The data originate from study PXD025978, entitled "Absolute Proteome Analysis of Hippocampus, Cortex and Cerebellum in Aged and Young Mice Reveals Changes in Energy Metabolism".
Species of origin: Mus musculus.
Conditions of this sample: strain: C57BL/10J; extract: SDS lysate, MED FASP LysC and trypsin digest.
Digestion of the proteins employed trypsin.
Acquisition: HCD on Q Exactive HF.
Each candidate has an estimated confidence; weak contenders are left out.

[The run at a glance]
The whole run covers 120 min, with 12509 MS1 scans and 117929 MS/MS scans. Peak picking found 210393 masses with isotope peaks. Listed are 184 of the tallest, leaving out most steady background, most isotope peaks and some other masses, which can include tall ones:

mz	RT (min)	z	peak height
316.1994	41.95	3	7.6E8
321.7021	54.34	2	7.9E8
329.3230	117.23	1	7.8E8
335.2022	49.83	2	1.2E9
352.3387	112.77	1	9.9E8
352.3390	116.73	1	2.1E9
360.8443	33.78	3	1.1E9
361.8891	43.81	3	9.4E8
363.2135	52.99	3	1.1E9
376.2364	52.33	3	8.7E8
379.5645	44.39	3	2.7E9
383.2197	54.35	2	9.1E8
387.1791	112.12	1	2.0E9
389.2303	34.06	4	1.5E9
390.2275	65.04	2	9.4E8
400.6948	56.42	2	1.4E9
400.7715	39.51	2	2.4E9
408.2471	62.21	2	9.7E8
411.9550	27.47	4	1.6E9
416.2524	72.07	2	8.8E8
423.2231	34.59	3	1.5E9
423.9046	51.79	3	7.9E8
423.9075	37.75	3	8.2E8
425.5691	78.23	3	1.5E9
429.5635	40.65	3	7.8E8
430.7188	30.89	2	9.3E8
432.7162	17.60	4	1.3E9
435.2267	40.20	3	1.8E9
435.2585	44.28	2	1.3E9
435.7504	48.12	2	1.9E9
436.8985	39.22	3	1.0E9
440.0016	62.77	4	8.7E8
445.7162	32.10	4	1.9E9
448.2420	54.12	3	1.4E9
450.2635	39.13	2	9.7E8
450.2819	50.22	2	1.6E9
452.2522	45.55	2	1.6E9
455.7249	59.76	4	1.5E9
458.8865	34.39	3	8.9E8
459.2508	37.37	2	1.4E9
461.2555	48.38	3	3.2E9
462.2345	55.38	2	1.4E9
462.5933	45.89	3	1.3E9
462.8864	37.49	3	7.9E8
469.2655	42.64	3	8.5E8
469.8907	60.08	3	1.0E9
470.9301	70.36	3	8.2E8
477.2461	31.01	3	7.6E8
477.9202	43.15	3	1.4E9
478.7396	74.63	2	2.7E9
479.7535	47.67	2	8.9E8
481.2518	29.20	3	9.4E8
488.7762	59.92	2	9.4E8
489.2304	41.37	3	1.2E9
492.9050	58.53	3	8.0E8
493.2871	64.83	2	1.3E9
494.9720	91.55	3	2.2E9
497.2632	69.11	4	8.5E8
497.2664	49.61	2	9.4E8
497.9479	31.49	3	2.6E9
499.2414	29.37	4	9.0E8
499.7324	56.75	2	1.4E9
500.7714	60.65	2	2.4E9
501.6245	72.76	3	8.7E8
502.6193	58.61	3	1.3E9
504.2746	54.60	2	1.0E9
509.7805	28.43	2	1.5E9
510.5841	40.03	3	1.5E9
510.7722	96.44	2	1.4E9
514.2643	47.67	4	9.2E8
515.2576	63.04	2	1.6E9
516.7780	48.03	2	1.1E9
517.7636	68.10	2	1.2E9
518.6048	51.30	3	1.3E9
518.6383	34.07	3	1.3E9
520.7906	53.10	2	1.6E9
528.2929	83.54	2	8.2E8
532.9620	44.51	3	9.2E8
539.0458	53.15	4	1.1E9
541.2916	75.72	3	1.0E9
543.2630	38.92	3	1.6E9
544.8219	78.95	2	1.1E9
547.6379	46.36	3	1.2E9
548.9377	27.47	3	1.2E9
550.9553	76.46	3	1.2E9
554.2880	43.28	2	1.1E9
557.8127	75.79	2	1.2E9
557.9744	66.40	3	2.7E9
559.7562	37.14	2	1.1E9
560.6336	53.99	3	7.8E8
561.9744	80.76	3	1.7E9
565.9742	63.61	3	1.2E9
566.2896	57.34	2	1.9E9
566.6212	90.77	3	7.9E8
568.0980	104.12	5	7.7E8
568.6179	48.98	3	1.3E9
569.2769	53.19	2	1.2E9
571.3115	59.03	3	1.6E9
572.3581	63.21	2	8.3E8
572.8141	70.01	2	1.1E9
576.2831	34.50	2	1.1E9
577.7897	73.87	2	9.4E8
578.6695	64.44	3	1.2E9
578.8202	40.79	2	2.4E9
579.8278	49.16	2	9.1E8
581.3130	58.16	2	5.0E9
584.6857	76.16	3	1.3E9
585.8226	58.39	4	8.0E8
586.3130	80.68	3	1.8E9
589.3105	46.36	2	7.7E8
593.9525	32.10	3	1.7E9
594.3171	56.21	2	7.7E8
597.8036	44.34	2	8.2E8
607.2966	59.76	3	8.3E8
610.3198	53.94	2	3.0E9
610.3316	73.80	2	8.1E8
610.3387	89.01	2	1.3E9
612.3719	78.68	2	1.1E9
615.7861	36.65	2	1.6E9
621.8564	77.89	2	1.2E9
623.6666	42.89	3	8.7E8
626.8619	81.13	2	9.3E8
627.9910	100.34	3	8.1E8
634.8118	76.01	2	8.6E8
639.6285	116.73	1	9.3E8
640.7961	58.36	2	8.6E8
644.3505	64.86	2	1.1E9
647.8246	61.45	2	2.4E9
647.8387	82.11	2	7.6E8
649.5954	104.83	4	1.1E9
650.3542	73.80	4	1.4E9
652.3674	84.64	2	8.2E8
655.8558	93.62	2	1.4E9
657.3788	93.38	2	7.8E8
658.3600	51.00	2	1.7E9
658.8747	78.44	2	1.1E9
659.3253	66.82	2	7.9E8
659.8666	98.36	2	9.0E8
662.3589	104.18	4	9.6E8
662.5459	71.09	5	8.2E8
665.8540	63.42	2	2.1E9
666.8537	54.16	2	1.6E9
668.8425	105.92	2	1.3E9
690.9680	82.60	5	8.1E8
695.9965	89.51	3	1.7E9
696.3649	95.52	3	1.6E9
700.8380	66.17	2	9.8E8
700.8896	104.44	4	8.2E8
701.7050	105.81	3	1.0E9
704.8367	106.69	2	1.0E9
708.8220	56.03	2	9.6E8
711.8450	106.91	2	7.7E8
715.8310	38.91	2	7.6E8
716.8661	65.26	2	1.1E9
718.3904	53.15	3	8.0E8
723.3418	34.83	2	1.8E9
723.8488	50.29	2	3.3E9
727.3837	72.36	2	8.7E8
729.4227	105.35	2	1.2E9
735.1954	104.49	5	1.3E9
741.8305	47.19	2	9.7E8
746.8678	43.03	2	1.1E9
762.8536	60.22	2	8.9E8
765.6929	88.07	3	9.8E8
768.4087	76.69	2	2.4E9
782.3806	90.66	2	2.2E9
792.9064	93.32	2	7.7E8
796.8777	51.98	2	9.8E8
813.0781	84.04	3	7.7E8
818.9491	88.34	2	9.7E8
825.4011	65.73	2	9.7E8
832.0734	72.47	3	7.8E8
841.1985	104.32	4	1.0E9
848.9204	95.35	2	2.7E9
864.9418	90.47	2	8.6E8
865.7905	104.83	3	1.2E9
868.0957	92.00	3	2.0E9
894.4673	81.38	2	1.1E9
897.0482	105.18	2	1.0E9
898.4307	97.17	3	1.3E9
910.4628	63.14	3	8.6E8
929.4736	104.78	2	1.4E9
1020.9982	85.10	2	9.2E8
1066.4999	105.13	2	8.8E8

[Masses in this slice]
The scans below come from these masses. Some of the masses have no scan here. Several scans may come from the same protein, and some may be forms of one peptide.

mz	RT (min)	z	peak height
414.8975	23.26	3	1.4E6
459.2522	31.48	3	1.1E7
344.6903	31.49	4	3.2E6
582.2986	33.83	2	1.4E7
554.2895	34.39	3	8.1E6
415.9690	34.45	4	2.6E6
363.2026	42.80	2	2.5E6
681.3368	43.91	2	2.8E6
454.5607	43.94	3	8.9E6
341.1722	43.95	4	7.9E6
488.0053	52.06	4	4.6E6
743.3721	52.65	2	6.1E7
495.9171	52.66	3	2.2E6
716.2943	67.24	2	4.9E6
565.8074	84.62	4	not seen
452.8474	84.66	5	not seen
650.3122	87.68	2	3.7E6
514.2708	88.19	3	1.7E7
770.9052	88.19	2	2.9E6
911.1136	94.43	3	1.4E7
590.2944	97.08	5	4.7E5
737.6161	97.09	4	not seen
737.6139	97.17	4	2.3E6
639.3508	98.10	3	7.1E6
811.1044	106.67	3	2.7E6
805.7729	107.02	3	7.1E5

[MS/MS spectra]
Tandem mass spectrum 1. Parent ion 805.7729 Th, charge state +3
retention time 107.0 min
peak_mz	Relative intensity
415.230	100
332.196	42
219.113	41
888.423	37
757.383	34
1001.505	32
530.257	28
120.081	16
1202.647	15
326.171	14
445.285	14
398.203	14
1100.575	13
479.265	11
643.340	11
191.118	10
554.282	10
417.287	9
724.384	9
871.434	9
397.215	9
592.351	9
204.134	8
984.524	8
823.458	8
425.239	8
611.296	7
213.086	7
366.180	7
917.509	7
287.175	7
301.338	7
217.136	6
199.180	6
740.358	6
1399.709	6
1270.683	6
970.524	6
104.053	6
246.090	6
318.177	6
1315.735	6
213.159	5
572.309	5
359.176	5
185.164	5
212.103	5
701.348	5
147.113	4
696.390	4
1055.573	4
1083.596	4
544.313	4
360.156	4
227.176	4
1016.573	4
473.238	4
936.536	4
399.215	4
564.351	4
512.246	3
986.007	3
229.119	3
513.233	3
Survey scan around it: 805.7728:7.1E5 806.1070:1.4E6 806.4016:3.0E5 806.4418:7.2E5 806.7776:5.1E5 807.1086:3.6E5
Candidate sequences:
* FALIFPDLVEGLVLMNIDPNGK, 0.99
Source protein: Protein NDRG4 (Ndrg4, Q8BTG7)
Peak identities: 415.230 y4, 332.196 b3, 219.113 b2, 888.423 y8, 757.383 y7, 1001.505 y9, 530.257 y5, 120.081 imm(F), 1202.647 b11, 326.171 int(PDL), 445.285 b4, 398.203 y4-NH3, 1100.575 y10, 643.340 y6, 191.118 a2, 554.282 int(PDLVE), 417.287 a4, 592.351 b5, 204.134 y2, 425.239 int(PDLV), 213.086 int(PD), 917.509 b8, 199.180 int(LI-CO), 740.358 y7-NH3, 1270.683 y12, 104.053 imm(M), 246.090 int(MN), 318.177 y3, 1315.735 b12, 213.159 int(LV), 359.176 int(LMN), 185.164 int(LV-CO), 212.103 int(PN), 147.113 y1, 360.156 int(FPD), 227.176 int(LI), 1016.573 b9, 473.238 int(IFPD), 564.351 a5, 512.246 y5-H2O, 986.007 y18++, 229.119 int(DL), 513.233 y5-NH3

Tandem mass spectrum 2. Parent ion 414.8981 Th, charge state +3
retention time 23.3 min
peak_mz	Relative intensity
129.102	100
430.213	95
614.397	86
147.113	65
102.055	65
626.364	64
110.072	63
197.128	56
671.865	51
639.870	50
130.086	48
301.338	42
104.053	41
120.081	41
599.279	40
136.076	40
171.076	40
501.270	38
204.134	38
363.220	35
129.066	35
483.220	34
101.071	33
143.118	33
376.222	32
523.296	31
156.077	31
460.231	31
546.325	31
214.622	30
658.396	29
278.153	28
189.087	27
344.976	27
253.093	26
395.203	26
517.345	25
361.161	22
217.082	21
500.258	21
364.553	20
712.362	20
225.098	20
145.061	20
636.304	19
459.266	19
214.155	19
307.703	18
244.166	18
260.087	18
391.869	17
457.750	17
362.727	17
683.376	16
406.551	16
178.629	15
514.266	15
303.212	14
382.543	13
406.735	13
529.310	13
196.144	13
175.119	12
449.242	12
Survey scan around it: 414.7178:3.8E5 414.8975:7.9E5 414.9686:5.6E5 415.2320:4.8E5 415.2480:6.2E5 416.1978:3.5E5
Candidate sequences:
* QLSGDQPTIRK, 0.99
Source protein: Calcineurin B homologous protein 3 (Tesc, Q9JKL5)
Peak identities: 129.102 y1-H2O, 614.397 y5, 147.113 y1, 130.086 y1-NH3, 501.270 y9++, 363.220 y6-NH3++, 483.220 b5-H2O, 101.071 a1, 517.345 y4, 214.155 a2, 307.703 y5++, 260.087 int(SGD), 457.750 y8++, 362.727 y6-H2O++, 303.212 y2, 449.242 y8-NH3++

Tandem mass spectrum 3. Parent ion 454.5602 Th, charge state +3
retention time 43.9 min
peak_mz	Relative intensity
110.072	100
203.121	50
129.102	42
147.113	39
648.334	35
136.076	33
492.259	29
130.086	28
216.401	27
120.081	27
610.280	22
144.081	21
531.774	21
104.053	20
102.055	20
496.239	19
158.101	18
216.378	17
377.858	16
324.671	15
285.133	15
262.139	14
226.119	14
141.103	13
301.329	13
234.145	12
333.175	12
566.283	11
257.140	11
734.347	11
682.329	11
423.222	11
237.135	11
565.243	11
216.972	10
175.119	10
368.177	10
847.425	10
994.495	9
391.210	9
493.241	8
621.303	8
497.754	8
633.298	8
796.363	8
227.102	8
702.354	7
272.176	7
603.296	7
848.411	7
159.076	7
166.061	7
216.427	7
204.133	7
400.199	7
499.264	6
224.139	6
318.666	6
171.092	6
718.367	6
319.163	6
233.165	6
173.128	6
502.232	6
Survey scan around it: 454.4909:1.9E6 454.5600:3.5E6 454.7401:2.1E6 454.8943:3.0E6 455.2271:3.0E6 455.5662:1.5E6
Candidate sequences:
* MVHFLTHYADK, 0.99
Source protein: PAT complex subunit CCDC47 (Ccdc47, Q9D024)
Peak identities: 110.072 imm(H), 203.121 a2, 129.102 y1-H2O, 147.113 y1, 136.076 imm(Y), 130.086 y1-NH3, 120.081 imm(F), 104.053 imm(M), 496.239 y4, 377.858 y9+++, 285.133 int(HF), 262.139 y2, 333.175 y3, 566.283 y9++, 257.140 int(HF-CO), 734.347 y6, 237.135 int(VH), 368.177 b3, 847.425 y7, 994.495 y8, 497.754 y8++, 633.298 y5, 848.411 b7-H2O, 499.264 int(HFLT)

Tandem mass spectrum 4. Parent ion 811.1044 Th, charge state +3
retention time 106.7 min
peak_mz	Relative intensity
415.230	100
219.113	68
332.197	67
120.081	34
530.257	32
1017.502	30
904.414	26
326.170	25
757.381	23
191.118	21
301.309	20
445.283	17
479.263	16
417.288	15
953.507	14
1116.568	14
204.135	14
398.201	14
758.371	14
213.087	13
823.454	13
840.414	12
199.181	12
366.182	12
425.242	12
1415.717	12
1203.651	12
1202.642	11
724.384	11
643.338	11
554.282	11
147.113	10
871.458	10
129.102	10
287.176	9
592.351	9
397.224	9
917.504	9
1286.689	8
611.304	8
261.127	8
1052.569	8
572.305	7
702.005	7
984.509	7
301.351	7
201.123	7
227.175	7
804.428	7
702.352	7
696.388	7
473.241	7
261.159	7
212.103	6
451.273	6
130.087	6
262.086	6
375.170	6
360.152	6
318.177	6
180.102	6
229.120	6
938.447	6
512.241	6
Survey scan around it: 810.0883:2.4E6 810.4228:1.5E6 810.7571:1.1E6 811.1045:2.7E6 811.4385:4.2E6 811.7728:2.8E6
Against scan 1, the neutral mass is about 15.99 Da heavier. Recurring here: scan 1's b11, y1, y2, y3, y4, y5, y6 and y7. Shifted by that mass: that scan's y8 to 904.414, y9 to 1017.502, y10 to 1116.568, y12 to 1286.689.
Candidate sequences:
* FALIFPDLVEGLVLM[Oxidation]NIDPNGK, 0.99
Source protein: Protein NDRG4 (Ndrg4, Q8BTG7)
Peak identities: 415.230 y4, 219.113 b2, 332.197 b3, 120.081 imm(F), 530.257 y5, 1017.502 y9, 904.414 y8, 326.170 int(PDL), 757.381 y7, 191.118 a2, 445.283 b4, 417.288 a4, 953.507 y9-CH4SO, 1116.568 y10, 204.135 y2, 398.201 y4-NH3, 213.087 int(PD), 840.414 y8-CH4SO, 199.181 int(LI-CO), 425.242 int(PDLV), 1415.717 y13, 1203.651 b11 isotope, 1202.642 b11, 643.338 y6, 554.282 int(PDLVE), 147.113 y1, 129.102 y1-H2O, 592.351 b5, 917.504 b8, 1286.689 y12, 611.304 int(PDLVEG), 261.127 int(LM[Oxidation]), 1052.569 y10-CH4SO, 201.123 int(DL-CO), 227.175 int(LI), 804.428 b7, 473.241 int(IFPD), 261.159 int(IF), 212.103 int(PN), 130.087 y1-NH3, 262.086 int(M[Oxidation]N), 375.170 int(LM[Oxidation]N), 360.152 int(FPD), 318.177 y3, 229.120 int(DL), 512.241 y5-H2O

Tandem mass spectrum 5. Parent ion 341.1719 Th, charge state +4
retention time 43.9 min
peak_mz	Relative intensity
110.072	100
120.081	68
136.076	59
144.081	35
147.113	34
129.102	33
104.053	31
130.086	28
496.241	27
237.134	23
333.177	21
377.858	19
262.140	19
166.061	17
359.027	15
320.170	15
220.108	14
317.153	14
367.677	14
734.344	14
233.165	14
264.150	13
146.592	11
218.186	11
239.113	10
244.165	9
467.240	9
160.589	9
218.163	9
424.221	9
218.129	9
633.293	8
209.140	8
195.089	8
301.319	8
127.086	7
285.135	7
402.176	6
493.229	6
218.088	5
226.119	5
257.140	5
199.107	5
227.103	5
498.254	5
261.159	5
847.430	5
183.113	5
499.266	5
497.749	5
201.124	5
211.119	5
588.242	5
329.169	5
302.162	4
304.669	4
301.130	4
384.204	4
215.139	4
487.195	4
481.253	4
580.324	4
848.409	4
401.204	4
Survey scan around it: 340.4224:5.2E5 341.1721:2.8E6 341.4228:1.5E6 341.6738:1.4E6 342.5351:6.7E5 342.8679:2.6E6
Same neutral mass as scan 3, at another charge and at about the same time. The peaks in common include that scan's y2, y3, y4, y5, y6, y7, y8++ and y9+++.
Candidate sequences:
* MVHFLTHYADK, 0.99
Source protein: PAT complex subunit CCDC47 (Ccdc47, Q9D024)
Peak identities: 110.072 imm(H), 120.081 imm(F), 136.076 imm(Y), 147.113 y1, 129.102 y1-H2O, 104.053 imm(M), 130.086 y1-NH3, 496.241 y4, 237.134 int(VH), 333.177 y3, 377.858 y9+++, 262.140 y2, 317.153 y5++, 367.677 y6++, 734.344 y6, 233.165 int(FL-CO), 239.113 int(TH), 424.221 y7++, 633.293 y5, 209.140 int(VH-CO), 285.135 int(HF), 402.176 int(THY), 257.140 int(HF-CO), 498.254 y8++ isotope, 261.159 int(FL), 847.430 y7, 499.266 int(HFLT), 497.749 y8++, 211.119 int(TH-CO), 301.130 int(HY), 384.204 int(VHF), 215.139 int(LT), 487.195 int(HYAD)

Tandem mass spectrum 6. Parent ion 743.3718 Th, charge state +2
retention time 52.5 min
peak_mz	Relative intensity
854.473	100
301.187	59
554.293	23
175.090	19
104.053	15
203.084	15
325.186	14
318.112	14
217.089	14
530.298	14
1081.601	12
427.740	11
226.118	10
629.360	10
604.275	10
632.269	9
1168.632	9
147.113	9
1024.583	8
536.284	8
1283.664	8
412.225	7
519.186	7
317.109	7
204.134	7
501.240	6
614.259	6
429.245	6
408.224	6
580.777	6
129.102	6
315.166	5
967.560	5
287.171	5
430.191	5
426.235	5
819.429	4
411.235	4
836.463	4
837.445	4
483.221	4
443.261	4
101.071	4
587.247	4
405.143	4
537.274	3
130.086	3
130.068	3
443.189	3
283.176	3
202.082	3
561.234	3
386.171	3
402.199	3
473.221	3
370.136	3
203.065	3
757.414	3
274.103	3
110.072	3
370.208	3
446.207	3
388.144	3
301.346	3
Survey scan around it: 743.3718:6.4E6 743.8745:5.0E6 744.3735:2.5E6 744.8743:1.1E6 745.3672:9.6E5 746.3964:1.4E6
Candidate sequences:
* MADSGGLPQVTQPGK, 0.99
Source protein: Protein NDRG4 (Ndrg4, Q8BTG7)
Peak identities: 854.473 y8, 301.187 y3, 554.293 int(PQVTQ), 175.090 a2, 104.053 imm(M), 203.084 b2, 325.186 int(PQV), 318.112 b3, 530.298 y5, 1081.601 y11, 427.740 y8++, 226.118 int(PQ), 629.360 y6, 604.275 a7, 632.269 b7, 1168.632 y12, 147.113 y1, 1024.583 y10, 1283.664 y13, 519.186 b6, 317.109 int(DSGG), 204.134 y2, 614.259 b7-H2O, 429.245 y4, 129.102 y1-H2O, 315.166 int(SGGL), 967.560 y9, 426.235 int(PQVT), 411.235 y4-H2O, 836.463 y8-H2O, 837.445 y8-NH3, 101.071 imm(Q), 405.143 b4, 130.086 y1-NH3, 283.176 y3-H2O, 202.082 int(SGG), 203.065 int(DS), 757.414 y7, 274.103 int(ADS), 370.208 y7-H2O++

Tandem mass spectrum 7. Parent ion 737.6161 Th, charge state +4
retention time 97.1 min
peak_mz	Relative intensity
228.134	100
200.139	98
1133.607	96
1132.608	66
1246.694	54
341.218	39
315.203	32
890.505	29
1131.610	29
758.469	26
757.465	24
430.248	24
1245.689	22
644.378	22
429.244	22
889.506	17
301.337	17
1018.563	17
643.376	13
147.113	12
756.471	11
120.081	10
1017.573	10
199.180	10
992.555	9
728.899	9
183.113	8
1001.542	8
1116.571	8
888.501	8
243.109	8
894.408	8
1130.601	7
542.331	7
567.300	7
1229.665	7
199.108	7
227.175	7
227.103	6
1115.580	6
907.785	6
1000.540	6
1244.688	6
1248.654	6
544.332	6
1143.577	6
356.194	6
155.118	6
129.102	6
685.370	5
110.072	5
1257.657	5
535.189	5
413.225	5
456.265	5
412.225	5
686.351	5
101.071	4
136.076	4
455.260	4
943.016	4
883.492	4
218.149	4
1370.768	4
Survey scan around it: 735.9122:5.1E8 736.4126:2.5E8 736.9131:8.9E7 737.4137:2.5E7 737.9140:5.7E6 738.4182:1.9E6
Candidate sequences:
* PECWDGEHDIETPYGLLHVVIRGSPK, 0.60
Source protein: Protein NDRG4 (Ndrg4, Q8BTG7), if the peptide is right
Peak identities: 147.113 y1, 756.471 y7, 1130.601 y20++, 199.108 a2, 227.103 b2, 907.785 y24+++, 544.332 y10-H2O++, 129.102 y1-H2O, 110.072 imm(H), 535.189 b9++, 136.076 imm(Y), 883.492 y16++

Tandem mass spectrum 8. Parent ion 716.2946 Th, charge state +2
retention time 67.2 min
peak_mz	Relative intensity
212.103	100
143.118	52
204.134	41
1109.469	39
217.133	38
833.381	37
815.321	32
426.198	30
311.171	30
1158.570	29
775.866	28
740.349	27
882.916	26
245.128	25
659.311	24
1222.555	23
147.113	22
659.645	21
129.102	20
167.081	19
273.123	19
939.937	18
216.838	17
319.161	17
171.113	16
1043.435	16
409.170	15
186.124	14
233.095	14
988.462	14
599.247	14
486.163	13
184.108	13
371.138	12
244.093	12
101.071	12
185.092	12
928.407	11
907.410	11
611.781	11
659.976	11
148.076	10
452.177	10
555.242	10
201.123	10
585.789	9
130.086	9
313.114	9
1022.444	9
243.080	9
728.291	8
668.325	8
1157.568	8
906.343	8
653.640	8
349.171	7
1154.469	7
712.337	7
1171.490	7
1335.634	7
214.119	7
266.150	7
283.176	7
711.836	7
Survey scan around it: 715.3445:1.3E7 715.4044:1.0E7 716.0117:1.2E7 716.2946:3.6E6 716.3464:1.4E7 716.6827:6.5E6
Candidate sequences:
* EMQDLSEFCSDK, 0.99
Source protein: PAT complex subunit CCDC47 (Ccdc47, Q9D024)
Peak identities: 815.321 y7, 147.113 y1, 129.102 y1-H2O, 1043.435 y9, 233.095 a2, 599.247 y5, 486.163 b4-H2O, 371.138 b3-H2O, 101.071 imm(Q), 928.407 y8, 452.177 y4, 130.086 y1-NH3, 243.080 b2-H2O, 728.291 y6, 349.171 y3, 1154.469 y10-NH3, 1171.490 y10

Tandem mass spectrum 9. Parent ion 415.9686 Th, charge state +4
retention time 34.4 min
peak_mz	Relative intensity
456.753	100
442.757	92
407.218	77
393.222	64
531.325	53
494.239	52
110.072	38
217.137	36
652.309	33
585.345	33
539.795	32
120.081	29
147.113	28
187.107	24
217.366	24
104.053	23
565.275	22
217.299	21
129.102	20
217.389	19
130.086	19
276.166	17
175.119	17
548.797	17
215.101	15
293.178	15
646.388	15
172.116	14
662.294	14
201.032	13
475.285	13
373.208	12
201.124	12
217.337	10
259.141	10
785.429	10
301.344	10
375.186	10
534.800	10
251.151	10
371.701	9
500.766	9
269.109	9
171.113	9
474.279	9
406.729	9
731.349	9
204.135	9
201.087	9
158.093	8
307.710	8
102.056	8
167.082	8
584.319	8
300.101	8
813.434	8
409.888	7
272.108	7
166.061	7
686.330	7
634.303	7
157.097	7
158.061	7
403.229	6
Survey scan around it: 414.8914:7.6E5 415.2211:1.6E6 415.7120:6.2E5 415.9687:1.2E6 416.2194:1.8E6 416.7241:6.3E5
Candidate sequences:
* DRRLSGGAVPSASMTR, 0.99
Source protein: Protein NDRG4 (Ndrg4, Q8BTG7)
Peak identities: 456.753 b9++, 407.218 b8++, 494.239 y4, 652.309 y6, 539.795 b11-H2O++, 104.053 imm(M), 565.275 y5, 276.166 y2, 175.119 y1, 548.797 b11++, 259.141 y2-NH3, 375.186 y7++, 371.701 b7++, 731.349 y7-H2O, 158.093 y1-NH3, 584.319 b12++, 813.434 b8, 634.303 y6-H2O

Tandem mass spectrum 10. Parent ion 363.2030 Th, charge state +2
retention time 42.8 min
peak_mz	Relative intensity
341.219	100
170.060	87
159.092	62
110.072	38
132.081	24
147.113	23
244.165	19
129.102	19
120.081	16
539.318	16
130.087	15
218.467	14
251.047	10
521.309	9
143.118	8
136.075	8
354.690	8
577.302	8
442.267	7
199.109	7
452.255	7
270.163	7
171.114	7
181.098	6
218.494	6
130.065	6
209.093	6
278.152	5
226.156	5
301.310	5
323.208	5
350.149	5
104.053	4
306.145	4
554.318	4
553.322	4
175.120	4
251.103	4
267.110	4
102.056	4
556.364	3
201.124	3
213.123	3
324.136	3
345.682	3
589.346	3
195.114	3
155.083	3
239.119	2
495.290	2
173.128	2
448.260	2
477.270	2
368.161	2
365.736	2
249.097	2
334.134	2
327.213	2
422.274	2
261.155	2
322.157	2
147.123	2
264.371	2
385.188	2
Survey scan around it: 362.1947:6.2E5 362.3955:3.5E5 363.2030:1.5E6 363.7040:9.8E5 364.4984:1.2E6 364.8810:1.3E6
Candidate sequences:
* NAPTPPK with an M+1 precursor, 0.90
* MVPGPPK, 0.05
Another sequence also explains some of the peaks.
Peak identities for the first candidate: 341.219 y3, 147.113 y1, 244.165 y2, 129.102 y1-H2O, 539.318 y5, 130.087 y1-NH3, 521.309 y5-H2O, 442.267 y4, 270.163 y5++, 226.156 y2-H2O, 323.208 y3-H2O, 213.123 y4-NH3++, 261.155 y5-H2O++

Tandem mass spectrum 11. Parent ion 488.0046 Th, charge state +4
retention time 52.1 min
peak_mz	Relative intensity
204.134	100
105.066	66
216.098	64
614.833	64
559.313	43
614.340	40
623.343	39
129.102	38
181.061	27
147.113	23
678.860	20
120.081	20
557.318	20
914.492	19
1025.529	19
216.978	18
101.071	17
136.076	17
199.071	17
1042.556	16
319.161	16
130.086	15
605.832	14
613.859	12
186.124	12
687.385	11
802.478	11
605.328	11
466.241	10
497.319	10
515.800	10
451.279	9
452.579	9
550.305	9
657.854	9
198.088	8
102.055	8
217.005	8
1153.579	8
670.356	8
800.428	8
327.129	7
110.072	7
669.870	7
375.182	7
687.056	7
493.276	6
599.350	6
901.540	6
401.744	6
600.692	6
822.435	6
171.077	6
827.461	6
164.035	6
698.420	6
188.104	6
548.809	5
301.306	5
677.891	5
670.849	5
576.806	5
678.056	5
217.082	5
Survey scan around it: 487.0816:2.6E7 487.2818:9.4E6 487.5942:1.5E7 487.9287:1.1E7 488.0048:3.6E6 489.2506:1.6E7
Candidate sequences:
* TGFSSDQIEQLHRRFK, 0.90
Source protein: Calcineurin B homologous protein 3 (Tesc, Q9JKL5)
Peak identities: 129.102 y1-H2O, 147.113 y1, 120.081 imm(F), 557.318 y8++, 101.071 imm(Q), 130.086 y1-NH3, 613.859 y9++, 102.055 imm(E), 110.072 imm(H), 822.435 y13++, 548.809 y8-NH3++, 677.891 y10++

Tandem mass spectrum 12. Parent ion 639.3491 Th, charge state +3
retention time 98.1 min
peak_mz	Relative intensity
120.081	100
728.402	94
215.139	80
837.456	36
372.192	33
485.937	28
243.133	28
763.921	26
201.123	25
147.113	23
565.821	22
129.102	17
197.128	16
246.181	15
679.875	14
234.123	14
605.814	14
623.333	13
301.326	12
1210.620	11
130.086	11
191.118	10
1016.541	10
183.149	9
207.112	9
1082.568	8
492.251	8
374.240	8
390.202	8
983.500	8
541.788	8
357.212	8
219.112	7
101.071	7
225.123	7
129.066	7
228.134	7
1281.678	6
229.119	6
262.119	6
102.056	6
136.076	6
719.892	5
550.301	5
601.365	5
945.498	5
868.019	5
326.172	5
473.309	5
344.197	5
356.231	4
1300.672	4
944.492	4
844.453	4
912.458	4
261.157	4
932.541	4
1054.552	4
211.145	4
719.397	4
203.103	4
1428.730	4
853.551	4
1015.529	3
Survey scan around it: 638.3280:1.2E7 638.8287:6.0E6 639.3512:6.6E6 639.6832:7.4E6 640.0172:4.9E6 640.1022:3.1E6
Candidate sequences:
* EIFAPLDERMLGAVQVK, 0.99
Source protein: Syntaxin-binding protein 6 (Stxbp6, Q8R3T5)
Peak identities: 120.081 imm(F), 728.402 y13++, 215.139 a2, 837.456 y15++, 372.192 b3-H2O, 243.133 b2, 763.921 y14++, 201.123 int(LD-CO), 147.113 y1, 565.821 y10++, 129.102 y1-H2O, 246.181 y2, 679.875 y12++, 623.333 y11++, 130.086 y1-NH3, 191.118 int(FA-CO), 183.149 int(PL-CO), 374.240 y3, 390.202 b3, 357.212 y3-NH3, 219.112 int(FA), 101.071 imm(Q), 225.123 b2-H2O, 129.066 int(GA), 228.134 int(VQ), 229.119 int(LD), 102.056 a1, 719.892 y13-NH3++, 601.365 y6, 326.172 int(PLD), 473.309 y4, 356.231 y3-H2O, 211.145 int(PL), 719.397 y13-H2O++

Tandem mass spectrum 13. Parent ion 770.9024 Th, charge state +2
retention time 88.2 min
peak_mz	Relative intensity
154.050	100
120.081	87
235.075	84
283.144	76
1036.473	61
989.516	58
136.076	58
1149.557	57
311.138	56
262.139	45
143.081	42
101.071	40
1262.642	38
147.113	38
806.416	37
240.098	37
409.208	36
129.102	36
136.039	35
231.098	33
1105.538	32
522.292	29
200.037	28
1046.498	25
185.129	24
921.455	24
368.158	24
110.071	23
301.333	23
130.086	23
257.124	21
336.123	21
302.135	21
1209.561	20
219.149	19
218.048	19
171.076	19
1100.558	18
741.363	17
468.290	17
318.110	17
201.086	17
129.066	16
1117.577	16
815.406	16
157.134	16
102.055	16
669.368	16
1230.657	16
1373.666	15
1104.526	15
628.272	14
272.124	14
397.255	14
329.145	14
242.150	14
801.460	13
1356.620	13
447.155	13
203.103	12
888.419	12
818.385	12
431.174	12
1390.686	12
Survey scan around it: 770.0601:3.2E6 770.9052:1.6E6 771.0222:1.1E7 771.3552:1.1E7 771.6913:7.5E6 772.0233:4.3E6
Candidate sequences:
* YFLQGMGYIAHLK, 0.99
Source protein: Protein NDRG4 (Ndrg4, Q8BTG7)
Peak identities: 120.081 imm(F), 283.144 a2, 989.516 y9, 136.076 imm(Y), 311.138 b2, 101.071 imm(Q), 147.113 y1, 129.102 y1-H2O, 110.071 imm(H), 130.086 y1-NH3, 1100.558 y10-NH3, 468.290 y4, 1117.577 y10, 1230.657 y11, 397.255 y3, 801.460 y7

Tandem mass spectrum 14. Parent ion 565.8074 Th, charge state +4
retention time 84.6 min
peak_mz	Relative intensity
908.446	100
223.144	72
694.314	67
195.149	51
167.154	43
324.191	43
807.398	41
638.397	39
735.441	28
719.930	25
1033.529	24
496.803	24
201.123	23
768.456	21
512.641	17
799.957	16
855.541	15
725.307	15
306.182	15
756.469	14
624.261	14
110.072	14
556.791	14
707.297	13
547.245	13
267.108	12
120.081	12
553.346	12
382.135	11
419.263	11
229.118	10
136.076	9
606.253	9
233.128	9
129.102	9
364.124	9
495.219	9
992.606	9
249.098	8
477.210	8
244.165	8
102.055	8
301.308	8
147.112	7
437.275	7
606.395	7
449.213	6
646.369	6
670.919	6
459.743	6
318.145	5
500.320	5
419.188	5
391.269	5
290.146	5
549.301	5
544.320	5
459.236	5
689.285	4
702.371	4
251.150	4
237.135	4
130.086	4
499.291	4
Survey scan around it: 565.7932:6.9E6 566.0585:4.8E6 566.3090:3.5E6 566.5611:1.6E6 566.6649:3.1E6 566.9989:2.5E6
Candidate sequences:
* EHDIETPYGLLHVVIRGSPK, 0.99
Source protein: Protein NDRG4 (Ndrg4, Q8BTG7)
Peak identities: 638.397 y12++, 719.930 y13++, 496.803 y9++, 768.456 y14++, 512.641 y14+++, 855.541 y8, 725.307 b6, 756.469 y7, 624.261 b5, 110.072 imm(H), 707.297 b6-H2O, 267.108 b2, 553.346 y10++, 382.135 b3, 136.076 imm(Y), 606.253 b5-H2O, 129.102 y1-H2O, 364.124 b3-H2O, 495.219 b4, 992.606 y9, 249.098 b2-H2O, 477.210 b4-H2O, 244.165 y2, 102.055 a1, 147.112 y1, 318.145 int(PYG), 544.320 y5, 130.086 y1-NH3

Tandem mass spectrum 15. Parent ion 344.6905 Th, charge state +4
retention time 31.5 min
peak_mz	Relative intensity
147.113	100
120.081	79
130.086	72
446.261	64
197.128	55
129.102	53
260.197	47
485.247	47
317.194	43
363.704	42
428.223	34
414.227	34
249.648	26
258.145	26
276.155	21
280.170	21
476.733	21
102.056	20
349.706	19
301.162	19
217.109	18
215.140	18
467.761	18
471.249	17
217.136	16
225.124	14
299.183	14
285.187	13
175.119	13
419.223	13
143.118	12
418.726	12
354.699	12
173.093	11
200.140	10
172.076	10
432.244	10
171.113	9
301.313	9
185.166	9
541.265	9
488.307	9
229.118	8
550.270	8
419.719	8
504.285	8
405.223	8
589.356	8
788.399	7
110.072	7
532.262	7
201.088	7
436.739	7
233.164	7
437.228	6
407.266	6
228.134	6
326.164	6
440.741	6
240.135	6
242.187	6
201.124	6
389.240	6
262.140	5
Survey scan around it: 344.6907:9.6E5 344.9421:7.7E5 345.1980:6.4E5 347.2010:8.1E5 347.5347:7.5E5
Candidate sequences:
* NRARVEENFLK, 0.99
Source protein: PAT complex subunit CCDC47 (Ccdc47, Q9D024)
Peak identities: 147.113 y1, 120.081 imm(F), 130.086 y1-NH3, 129.102 y1-H2O, 260.197 y2, 485.247 b8++, 363.704 b6++, 428.223 b7++, 249.648 b4++, 476.733 b8-NH3++, 102.056 imm(E), 299.183 b5++, 419.223 b7-H2O++, 354.699 b6-H2O++, 229.118 int(VE), 550.270 b9-NH3++, 504.285 y4-NH3, 407.266 y3, 242.187 y2-H2O, 201.124 int(VE-CO)

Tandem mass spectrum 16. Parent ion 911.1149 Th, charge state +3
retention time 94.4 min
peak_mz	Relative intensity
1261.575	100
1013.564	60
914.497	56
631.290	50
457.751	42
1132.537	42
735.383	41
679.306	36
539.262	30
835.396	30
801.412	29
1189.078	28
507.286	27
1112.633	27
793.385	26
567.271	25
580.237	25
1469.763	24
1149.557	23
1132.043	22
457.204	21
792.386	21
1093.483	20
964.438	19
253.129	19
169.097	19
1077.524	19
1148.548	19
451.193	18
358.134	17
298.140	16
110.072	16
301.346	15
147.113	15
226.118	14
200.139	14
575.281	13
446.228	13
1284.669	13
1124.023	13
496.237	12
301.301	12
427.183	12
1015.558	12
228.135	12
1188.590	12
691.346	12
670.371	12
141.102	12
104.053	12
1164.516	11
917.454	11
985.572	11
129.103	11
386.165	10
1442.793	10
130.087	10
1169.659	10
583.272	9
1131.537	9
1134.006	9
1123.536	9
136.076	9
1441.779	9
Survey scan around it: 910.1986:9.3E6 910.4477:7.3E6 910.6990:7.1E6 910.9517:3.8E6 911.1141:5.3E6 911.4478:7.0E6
Candidate sequences:
* TLRCPVMLVVGDNAPAEEGVVECNSK with an M+1 precursor, 0.99
Source protein: Protein NDRG4 (Ndrg4, Q8BTG7)
Peak identities: 1261.575 y12, 1013.564 b9, 914.497 b8, 631.290 y12++, 457.751 b8++, 735.383 b14++, 679.306 y6, 835.396 y8, 801.412 b7, 507.286 b9++, 1112.633 b10, 580.237 y5, 1469.763 b14, 1093.483 y10, 964.438 y9, 169.097 int(AP), 451.193 y4, 358.134 int(GDNA), 298.140 int(PAE), 147.113 y1, 1284.669 b12, 427.183 int(PAEE), 691.346 b13-NH3++, 670.371 b6, 141.102 int(AP-CO), 104.053 imm(M), 1164.516 y11, 985.572 a9, 129.103 y1-H2O, 386.165 int(VGDN), 130.087 y1-NH3, 1169.659 b11, 583.272 int(PAEEGV)

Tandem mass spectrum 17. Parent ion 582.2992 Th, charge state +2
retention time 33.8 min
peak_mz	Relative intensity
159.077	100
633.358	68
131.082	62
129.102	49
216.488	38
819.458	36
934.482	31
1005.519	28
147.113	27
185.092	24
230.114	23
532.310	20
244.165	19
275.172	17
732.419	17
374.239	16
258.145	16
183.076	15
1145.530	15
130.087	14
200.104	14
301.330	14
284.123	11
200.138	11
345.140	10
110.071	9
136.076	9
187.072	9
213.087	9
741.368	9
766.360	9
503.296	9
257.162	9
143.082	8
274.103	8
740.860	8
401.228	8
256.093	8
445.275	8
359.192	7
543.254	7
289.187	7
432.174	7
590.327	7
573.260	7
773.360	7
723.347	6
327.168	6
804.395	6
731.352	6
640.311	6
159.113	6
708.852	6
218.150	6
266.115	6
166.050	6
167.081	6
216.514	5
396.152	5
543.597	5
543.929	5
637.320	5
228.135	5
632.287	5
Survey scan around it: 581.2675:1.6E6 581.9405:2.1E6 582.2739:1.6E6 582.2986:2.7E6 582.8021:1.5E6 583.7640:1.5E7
Candidate sequences:
* SAADSVTSAVQK, 0.99
Source protein: Syntaxin-binding protein 6 (Stxbp6, Q8R3T5)
Peak identities: 159.077 b2, 633.358 y6, 131.082 a2, 129.102 y1-H2O, 819.458 y8, 934.482 y9, 1005.519 y10, 147.113 y1, 230.114 b3, 532.310 y5, 275.172 y2, 732.419 y7, 374.239 y3, 258.145 y2-NH3, 130.087 y1-NH3, 200.138 int(VQ-CO), 345.140 b4, 187.072 int(AD), 257.162 y2-H2O, 143.082 int(AA), 274.103 int(ADS), 401.228 y8-H2O++, 256.093 int(ADS-H2O), 445.275 y4, 359.192 int(VTSA), 432.174 b5, 228.135 int(VQ), 632.287 b7

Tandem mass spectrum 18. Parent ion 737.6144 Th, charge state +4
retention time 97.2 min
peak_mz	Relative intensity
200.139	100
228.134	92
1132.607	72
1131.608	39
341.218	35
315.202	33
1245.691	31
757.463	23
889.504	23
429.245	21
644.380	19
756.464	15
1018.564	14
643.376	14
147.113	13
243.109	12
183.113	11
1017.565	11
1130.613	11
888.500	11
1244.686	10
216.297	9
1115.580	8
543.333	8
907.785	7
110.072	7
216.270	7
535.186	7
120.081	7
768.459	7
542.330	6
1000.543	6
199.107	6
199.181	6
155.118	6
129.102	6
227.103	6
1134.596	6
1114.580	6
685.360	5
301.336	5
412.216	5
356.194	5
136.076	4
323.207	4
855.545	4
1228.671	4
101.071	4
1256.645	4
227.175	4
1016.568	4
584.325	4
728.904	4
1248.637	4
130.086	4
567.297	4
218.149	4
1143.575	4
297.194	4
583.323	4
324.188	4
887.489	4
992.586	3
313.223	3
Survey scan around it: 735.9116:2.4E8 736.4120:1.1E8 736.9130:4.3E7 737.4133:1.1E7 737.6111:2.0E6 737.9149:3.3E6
Against scan 14, the neutral mass is about 687.23 Da heavier. Shared peaks include scan 14's y1, y7, y8, y9 and y14++.
Candidate sequences:
* PECWDGEHDIETPYGLLHVVIRGSPK, 0.90
Source protein: Protein NDRG4 (Ndrg4, Q8BTG7)
Peak identities: 756.464 y7, 147.113 y1, 1130.613 y20++, 907.785 y24+++, 110.072 imm(H), 535.186 b9++, 768.459 y14++, 199.107 a2, 129.102 y1-H2O, 227.103 b2, 136.076 imm(Y), 855.545 y8, 130.086 y1-NH3, 992.586 y9

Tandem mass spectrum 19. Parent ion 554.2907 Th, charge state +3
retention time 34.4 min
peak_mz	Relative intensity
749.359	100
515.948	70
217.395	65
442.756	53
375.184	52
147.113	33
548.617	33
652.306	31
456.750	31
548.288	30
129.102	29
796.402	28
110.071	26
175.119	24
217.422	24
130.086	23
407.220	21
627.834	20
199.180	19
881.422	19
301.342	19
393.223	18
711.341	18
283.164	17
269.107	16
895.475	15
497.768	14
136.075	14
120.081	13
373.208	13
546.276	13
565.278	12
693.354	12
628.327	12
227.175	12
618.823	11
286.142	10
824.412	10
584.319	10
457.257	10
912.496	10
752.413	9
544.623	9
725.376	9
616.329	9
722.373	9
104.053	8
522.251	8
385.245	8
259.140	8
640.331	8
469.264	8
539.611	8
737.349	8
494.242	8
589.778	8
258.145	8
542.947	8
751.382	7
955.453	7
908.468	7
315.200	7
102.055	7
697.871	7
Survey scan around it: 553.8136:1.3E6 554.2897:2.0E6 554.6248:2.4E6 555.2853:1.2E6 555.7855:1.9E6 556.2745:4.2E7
Same neutral mass as scan 9, at another charge and at about the same time. Recurring here: scan 9's b8++, b9++, b12++, y1, y4, y5, y6 and y7++.
Candidate sequences:
* DRRLSGGAVPSASMTR, 0.99
Source protein: Protein NDRG4 (Ndrg4, Q8BTG7)
Peak identities: 749.359 y7, 515.948 y15+++, 375.184 y7++, 548.617 parent-NH3+++, 652.306 y6, 456.750 b9++, 548.288 parent-H2O+++, 796.402 b8-NH3, 175.119 y1, 407.220 b8++, 627.834 b13++, 895.475 b9-NH3, 565.278 y5, 693.354 b14++, 618.823 b13-H2O++, 584.319 b12++, 912.496 b9, 725.376 b7-NH3, 104.053 imm(M), 259.140 y2-NH3, 494.242 y4, 258.145 int(LSG)

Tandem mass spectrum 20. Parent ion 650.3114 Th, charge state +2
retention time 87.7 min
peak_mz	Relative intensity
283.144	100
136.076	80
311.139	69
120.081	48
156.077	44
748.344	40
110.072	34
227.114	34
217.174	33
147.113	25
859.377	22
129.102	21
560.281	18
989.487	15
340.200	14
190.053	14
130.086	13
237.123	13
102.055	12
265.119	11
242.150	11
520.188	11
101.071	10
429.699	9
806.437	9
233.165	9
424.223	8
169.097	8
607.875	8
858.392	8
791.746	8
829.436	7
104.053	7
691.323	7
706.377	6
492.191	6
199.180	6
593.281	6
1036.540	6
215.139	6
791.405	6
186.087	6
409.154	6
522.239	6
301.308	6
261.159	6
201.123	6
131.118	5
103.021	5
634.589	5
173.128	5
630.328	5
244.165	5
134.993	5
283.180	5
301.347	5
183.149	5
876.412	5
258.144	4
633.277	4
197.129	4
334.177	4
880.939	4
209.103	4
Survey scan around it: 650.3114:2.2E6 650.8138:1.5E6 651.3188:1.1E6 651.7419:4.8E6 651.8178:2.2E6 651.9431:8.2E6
Compared with scan 13, the neutral mass is about 241.18 Da lighter. Recurring here: scan 13's b2. Shifted by that mass: that scan's y3 to 156.077 (y1 here), y4 to 227.114 (y2 here), y7 to 560.281 (y5 here), y9 to 748.344 (y7 here), y11 to 989.487 (y9 here).
Candidate sequences:
* YFLQGMGYIAH, 0.99
Source protein: Protein NDRG4 (Ndrg4, Q8BTG7)
Peak identities: 283.144 a2, 136.076 imm(Y), 311.139 b2, 120.081 imm(F), 156.077 y1, 748.344 y7, 110.072 imm(H), 227.114 y2, 859.377 y8-NH3, 560.281 y5, 989.487 y9, 340.200 y3, 242.150 int(LQ), 101.071 imm(Q), 233.165 int(FL-CO), 424.223 b3, 104.053 imm(M), 691.323 y6, 186.087 int(QG), 409.154 int(GMGY), 261.159 int(FL), 334.177 int(GYI), 209.103 y2-H2O

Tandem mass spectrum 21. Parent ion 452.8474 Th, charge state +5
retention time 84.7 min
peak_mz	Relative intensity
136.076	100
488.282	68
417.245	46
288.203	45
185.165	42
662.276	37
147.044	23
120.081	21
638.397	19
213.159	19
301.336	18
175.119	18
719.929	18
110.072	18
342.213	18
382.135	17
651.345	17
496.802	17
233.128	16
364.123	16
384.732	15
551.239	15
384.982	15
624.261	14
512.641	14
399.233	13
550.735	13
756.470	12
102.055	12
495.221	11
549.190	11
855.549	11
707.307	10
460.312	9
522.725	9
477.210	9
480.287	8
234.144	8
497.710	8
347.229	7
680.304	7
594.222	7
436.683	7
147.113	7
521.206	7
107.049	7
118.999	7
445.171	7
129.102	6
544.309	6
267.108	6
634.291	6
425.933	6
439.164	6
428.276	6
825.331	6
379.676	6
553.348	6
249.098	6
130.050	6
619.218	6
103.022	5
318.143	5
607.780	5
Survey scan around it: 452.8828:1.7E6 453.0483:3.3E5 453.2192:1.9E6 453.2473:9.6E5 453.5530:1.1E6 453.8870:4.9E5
Same neutral mass as scan 14, at another charge and at about the same time. The peaks in common include scan 14's y1, y7, y8, y9++, y10++, y12++, y13++ and y14+++.
Candidate sequences:
* EHDIETPYGLLHVVIRGSPK, 0.98
Source protein: Protein NDRG4 (Ndrg4, Q8BTG7)
Peak identities: 136.076 imm(Y), 488.282 y9-NH3++, 185.165 int(VI-CO), 638.397 y12++, 213.159 int(VI), 719.929 y13++, 110.072 imm(H), 382.135 b3, 496.802 y9++, 364.123 b3-H2O, 624.261 b5, 512.641 y14+++, 756.470 y7, 102.055 a1, 495.221 b4, 855.549 y8, 707.307 b6-H2O, 477.210 b4-H2O, 480.287 y13+++, 147.113 y1, 129.102 y1-H2O, 544.309 int(PYGLL), 267.108 b2, 425.933 y12+++, 428.276 y8++, 553.348 y10++, 249.098 b2-H2O, 318.143 int(PYG)

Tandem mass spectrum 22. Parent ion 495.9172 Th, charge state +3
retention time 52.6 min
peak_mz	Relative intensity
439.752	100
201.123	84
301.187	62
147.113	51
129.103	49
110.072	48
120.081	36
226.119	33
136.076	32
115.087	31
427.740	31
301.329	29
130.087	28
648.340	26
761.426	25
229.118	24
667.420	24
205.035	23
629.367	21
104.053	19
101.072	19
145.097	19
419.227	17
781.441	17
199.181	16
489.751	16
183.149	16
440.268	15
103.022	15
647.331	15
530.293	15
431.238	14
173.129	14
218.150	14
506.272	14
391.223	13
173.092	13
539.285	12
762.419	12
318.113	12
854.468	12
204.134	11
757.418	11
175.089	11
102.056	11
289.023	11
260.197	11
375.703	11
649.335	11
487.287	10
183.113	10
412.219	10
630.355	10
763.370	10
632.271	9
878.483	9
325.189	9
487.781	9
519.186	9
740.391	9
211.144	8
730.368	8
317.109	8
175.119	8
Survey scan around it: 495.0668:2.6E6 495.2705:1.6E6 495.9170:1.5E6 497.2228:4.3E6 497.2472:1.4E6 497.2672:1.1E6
The same neutral mass as scan 6, in a different charge state and at about the same time. The peaks in common include that scan's y1, y2, y3, y5, y6, y7, y8 and y8++.
Candidate sequences:
* MADSGGLPQVTQPGK, 0.99
Source protein: Protein NDRG4 (Ndrg4, Q8BTG7)
Peak identities: 301.187 y3, 147.113 y1, 129.103 y1-H2O, 427.740 y8++, 130.087 y1-NH3, 629.367 y6, 104.053 imm(M), 101.072 imm(Q), 419.227 y8-NH3++, 530.293 y5, 318.113 b3, 854.468 y8, 204.134 y2, 757.418 y7, 175.089 a2, 412.219 y4-NH3, 632.271 b7, 325.189 int(PQV), 519.186 b6, 740.391 y7-NH3, 317.109 int(DSGG)

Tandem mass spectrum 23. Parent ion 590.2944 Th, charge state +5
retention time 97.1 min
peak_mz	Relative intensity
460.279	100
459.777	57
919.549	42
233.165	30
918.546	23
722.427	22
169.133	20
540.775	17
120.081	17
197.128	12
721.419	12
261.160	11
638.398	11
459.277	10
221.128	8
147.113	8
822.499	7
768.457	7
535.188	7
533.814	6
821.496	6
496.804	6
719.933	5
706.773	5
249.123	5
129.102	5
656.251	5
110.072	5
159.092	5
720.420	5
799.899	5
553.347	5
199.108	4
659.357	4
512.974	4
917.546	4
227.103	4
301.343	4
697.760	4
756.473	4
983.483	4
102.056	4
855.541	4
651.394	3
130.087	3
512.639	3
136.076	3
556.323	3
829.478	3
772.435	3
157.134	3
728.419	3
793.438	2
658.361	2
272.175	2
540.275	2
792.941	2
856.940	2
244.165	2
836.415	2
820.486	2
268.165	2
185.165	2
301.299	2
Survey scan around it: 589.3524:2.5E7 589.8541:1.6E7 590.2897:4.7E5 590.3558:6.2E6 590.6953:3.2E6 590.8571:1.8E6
The same neutral mass as scan 18, in a different charge state and at about the same time. The peaks in common include scan 18's b2, b9++, y1, y7, y8 and y14++.
Candidate sequences:
* PECWDGEHDIETPYGLLHVVIRGSPK, 0.90
Source protein: Protein NDRG4 (Ndrg4, Q8BTG7)
Peak identities: 638.398 y12++, 147.113 y1, 768.457 y14++, 535.188 b9++, 496.804 y9++, 719.933 y13++, 706.773 b12++, 129.102 y1-H2O, 656.251 b11++, 110.072 imm(H), 159.092 imm(W), 553.347 y10++, 199.108 a2, 512.974 y14+++ isotope, 227.103 b2, 756.473 y7, 102.056 imm(E), 855.541 y8, 130.087 y1-NH3, 512.639 y14+++, 136.076 imm(Y), 244.165 y2

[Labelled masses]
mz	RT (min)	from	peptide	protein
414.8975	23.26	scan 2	QLSGDQPTIRK	Tesc
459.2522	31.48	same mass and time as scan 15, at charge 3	NRARVEENFLK	Ccdc47
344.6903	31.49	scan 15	NRARVEENFLK	Ccdc47
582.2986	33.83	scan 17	SAADSVTSAVQK	Stxbp6
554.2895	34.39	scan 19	DRRLSGGAVPSASMTR	Ndrg4
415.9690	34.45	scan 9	DRRLSGGAVPSASMTR	Ndrg4
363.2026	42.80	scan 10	NAPTPPK with an M+1 precursor	-
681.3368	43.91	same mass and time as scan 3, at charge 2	MVHFLTHYADK	Ccdc47
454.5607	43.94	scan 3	MVHFLTHYADK	Ccdc47
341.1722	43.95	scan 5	MVHFLTHYADK	Ccdc47
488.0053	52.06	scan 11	TGFSSDQIEQLHRRFK	Tesc
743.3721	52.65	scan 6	MADSGGLPQVTQPGK	Ndrg4
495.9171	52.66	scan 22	MADSGGLPQVTQPGK	Ndrg4
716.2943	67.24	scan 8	EMQDLSEFCSDK	Ccdc47
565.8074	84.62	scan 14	EHDIETPYGLLHVVIRGSPK	Ndrg4
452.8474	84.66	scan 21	EHDIETPYGLLHVVIRGSPK	Ndrg4
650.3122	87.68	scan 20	YFLQGMGYIAH	Ndrg4
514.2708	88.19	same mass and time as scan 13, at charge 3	YFLQGMGYIAHLK	Ndrg4
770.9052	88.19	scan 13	YFLQGMGYIAHLK	Ndrg4
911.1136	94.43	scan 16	TLRCPVMLVVGDNAPAEEGVVECNSK with an M+1 precursor	Ndrg4
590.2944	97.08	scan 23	PECWDGEHDIETPYGLLHVVIRGSPK	Ndrg4
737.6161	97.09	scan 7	PECWDGEHDIETPYGLLHVVIRGSPK (uncertain)	Ndrg4, if the peptide is right
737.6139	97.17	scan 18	PECWDGEHDIETPYGLLHVVIRGSPK	Ndrg4
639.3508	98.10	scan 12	EIFAPLDERMLGAVQVK	Stxbp6
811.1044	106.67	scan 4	FALIFPDLVEGLVLM[Oxidation]NIDPNGK	Ndrg4
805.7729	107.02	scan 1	FALIFPDLVEGLVLMNIDPNGK	Ndrg4

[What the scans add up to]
- Scans 1, 4, 6, 9, 13, 14, 16, 18, 19, 20, 21, 22 and 23: 8 peptides of Protein NDRG4 (Ndrg4, Q8BTG7). These scans cover residues 2-27, 123-144, 224-249, 260-274 and 281-309 of its 352 residues. Scan 7 may belong here too.
- Scans 2 and 11: 2 peptides of Calcineurin B homologous protein 3 (Tesc, Q9JKL5). These scans cover residues 18-44 of its 214 residues.
- Scans 3, 5, 8 and 15: 3 peptides of PAT complex subunit CCDC47 (Ccdc47, Q9D024). These scans cover residues 275-286, 317-327 and 409-419 of its 483 residues.
- Scans 12 and 17: 2 peptides of Syntaxin-binding protein 6 (Stxbp6, Q8R3T5). These scans cover residues 10-26 and 157-168 of its 210 residues.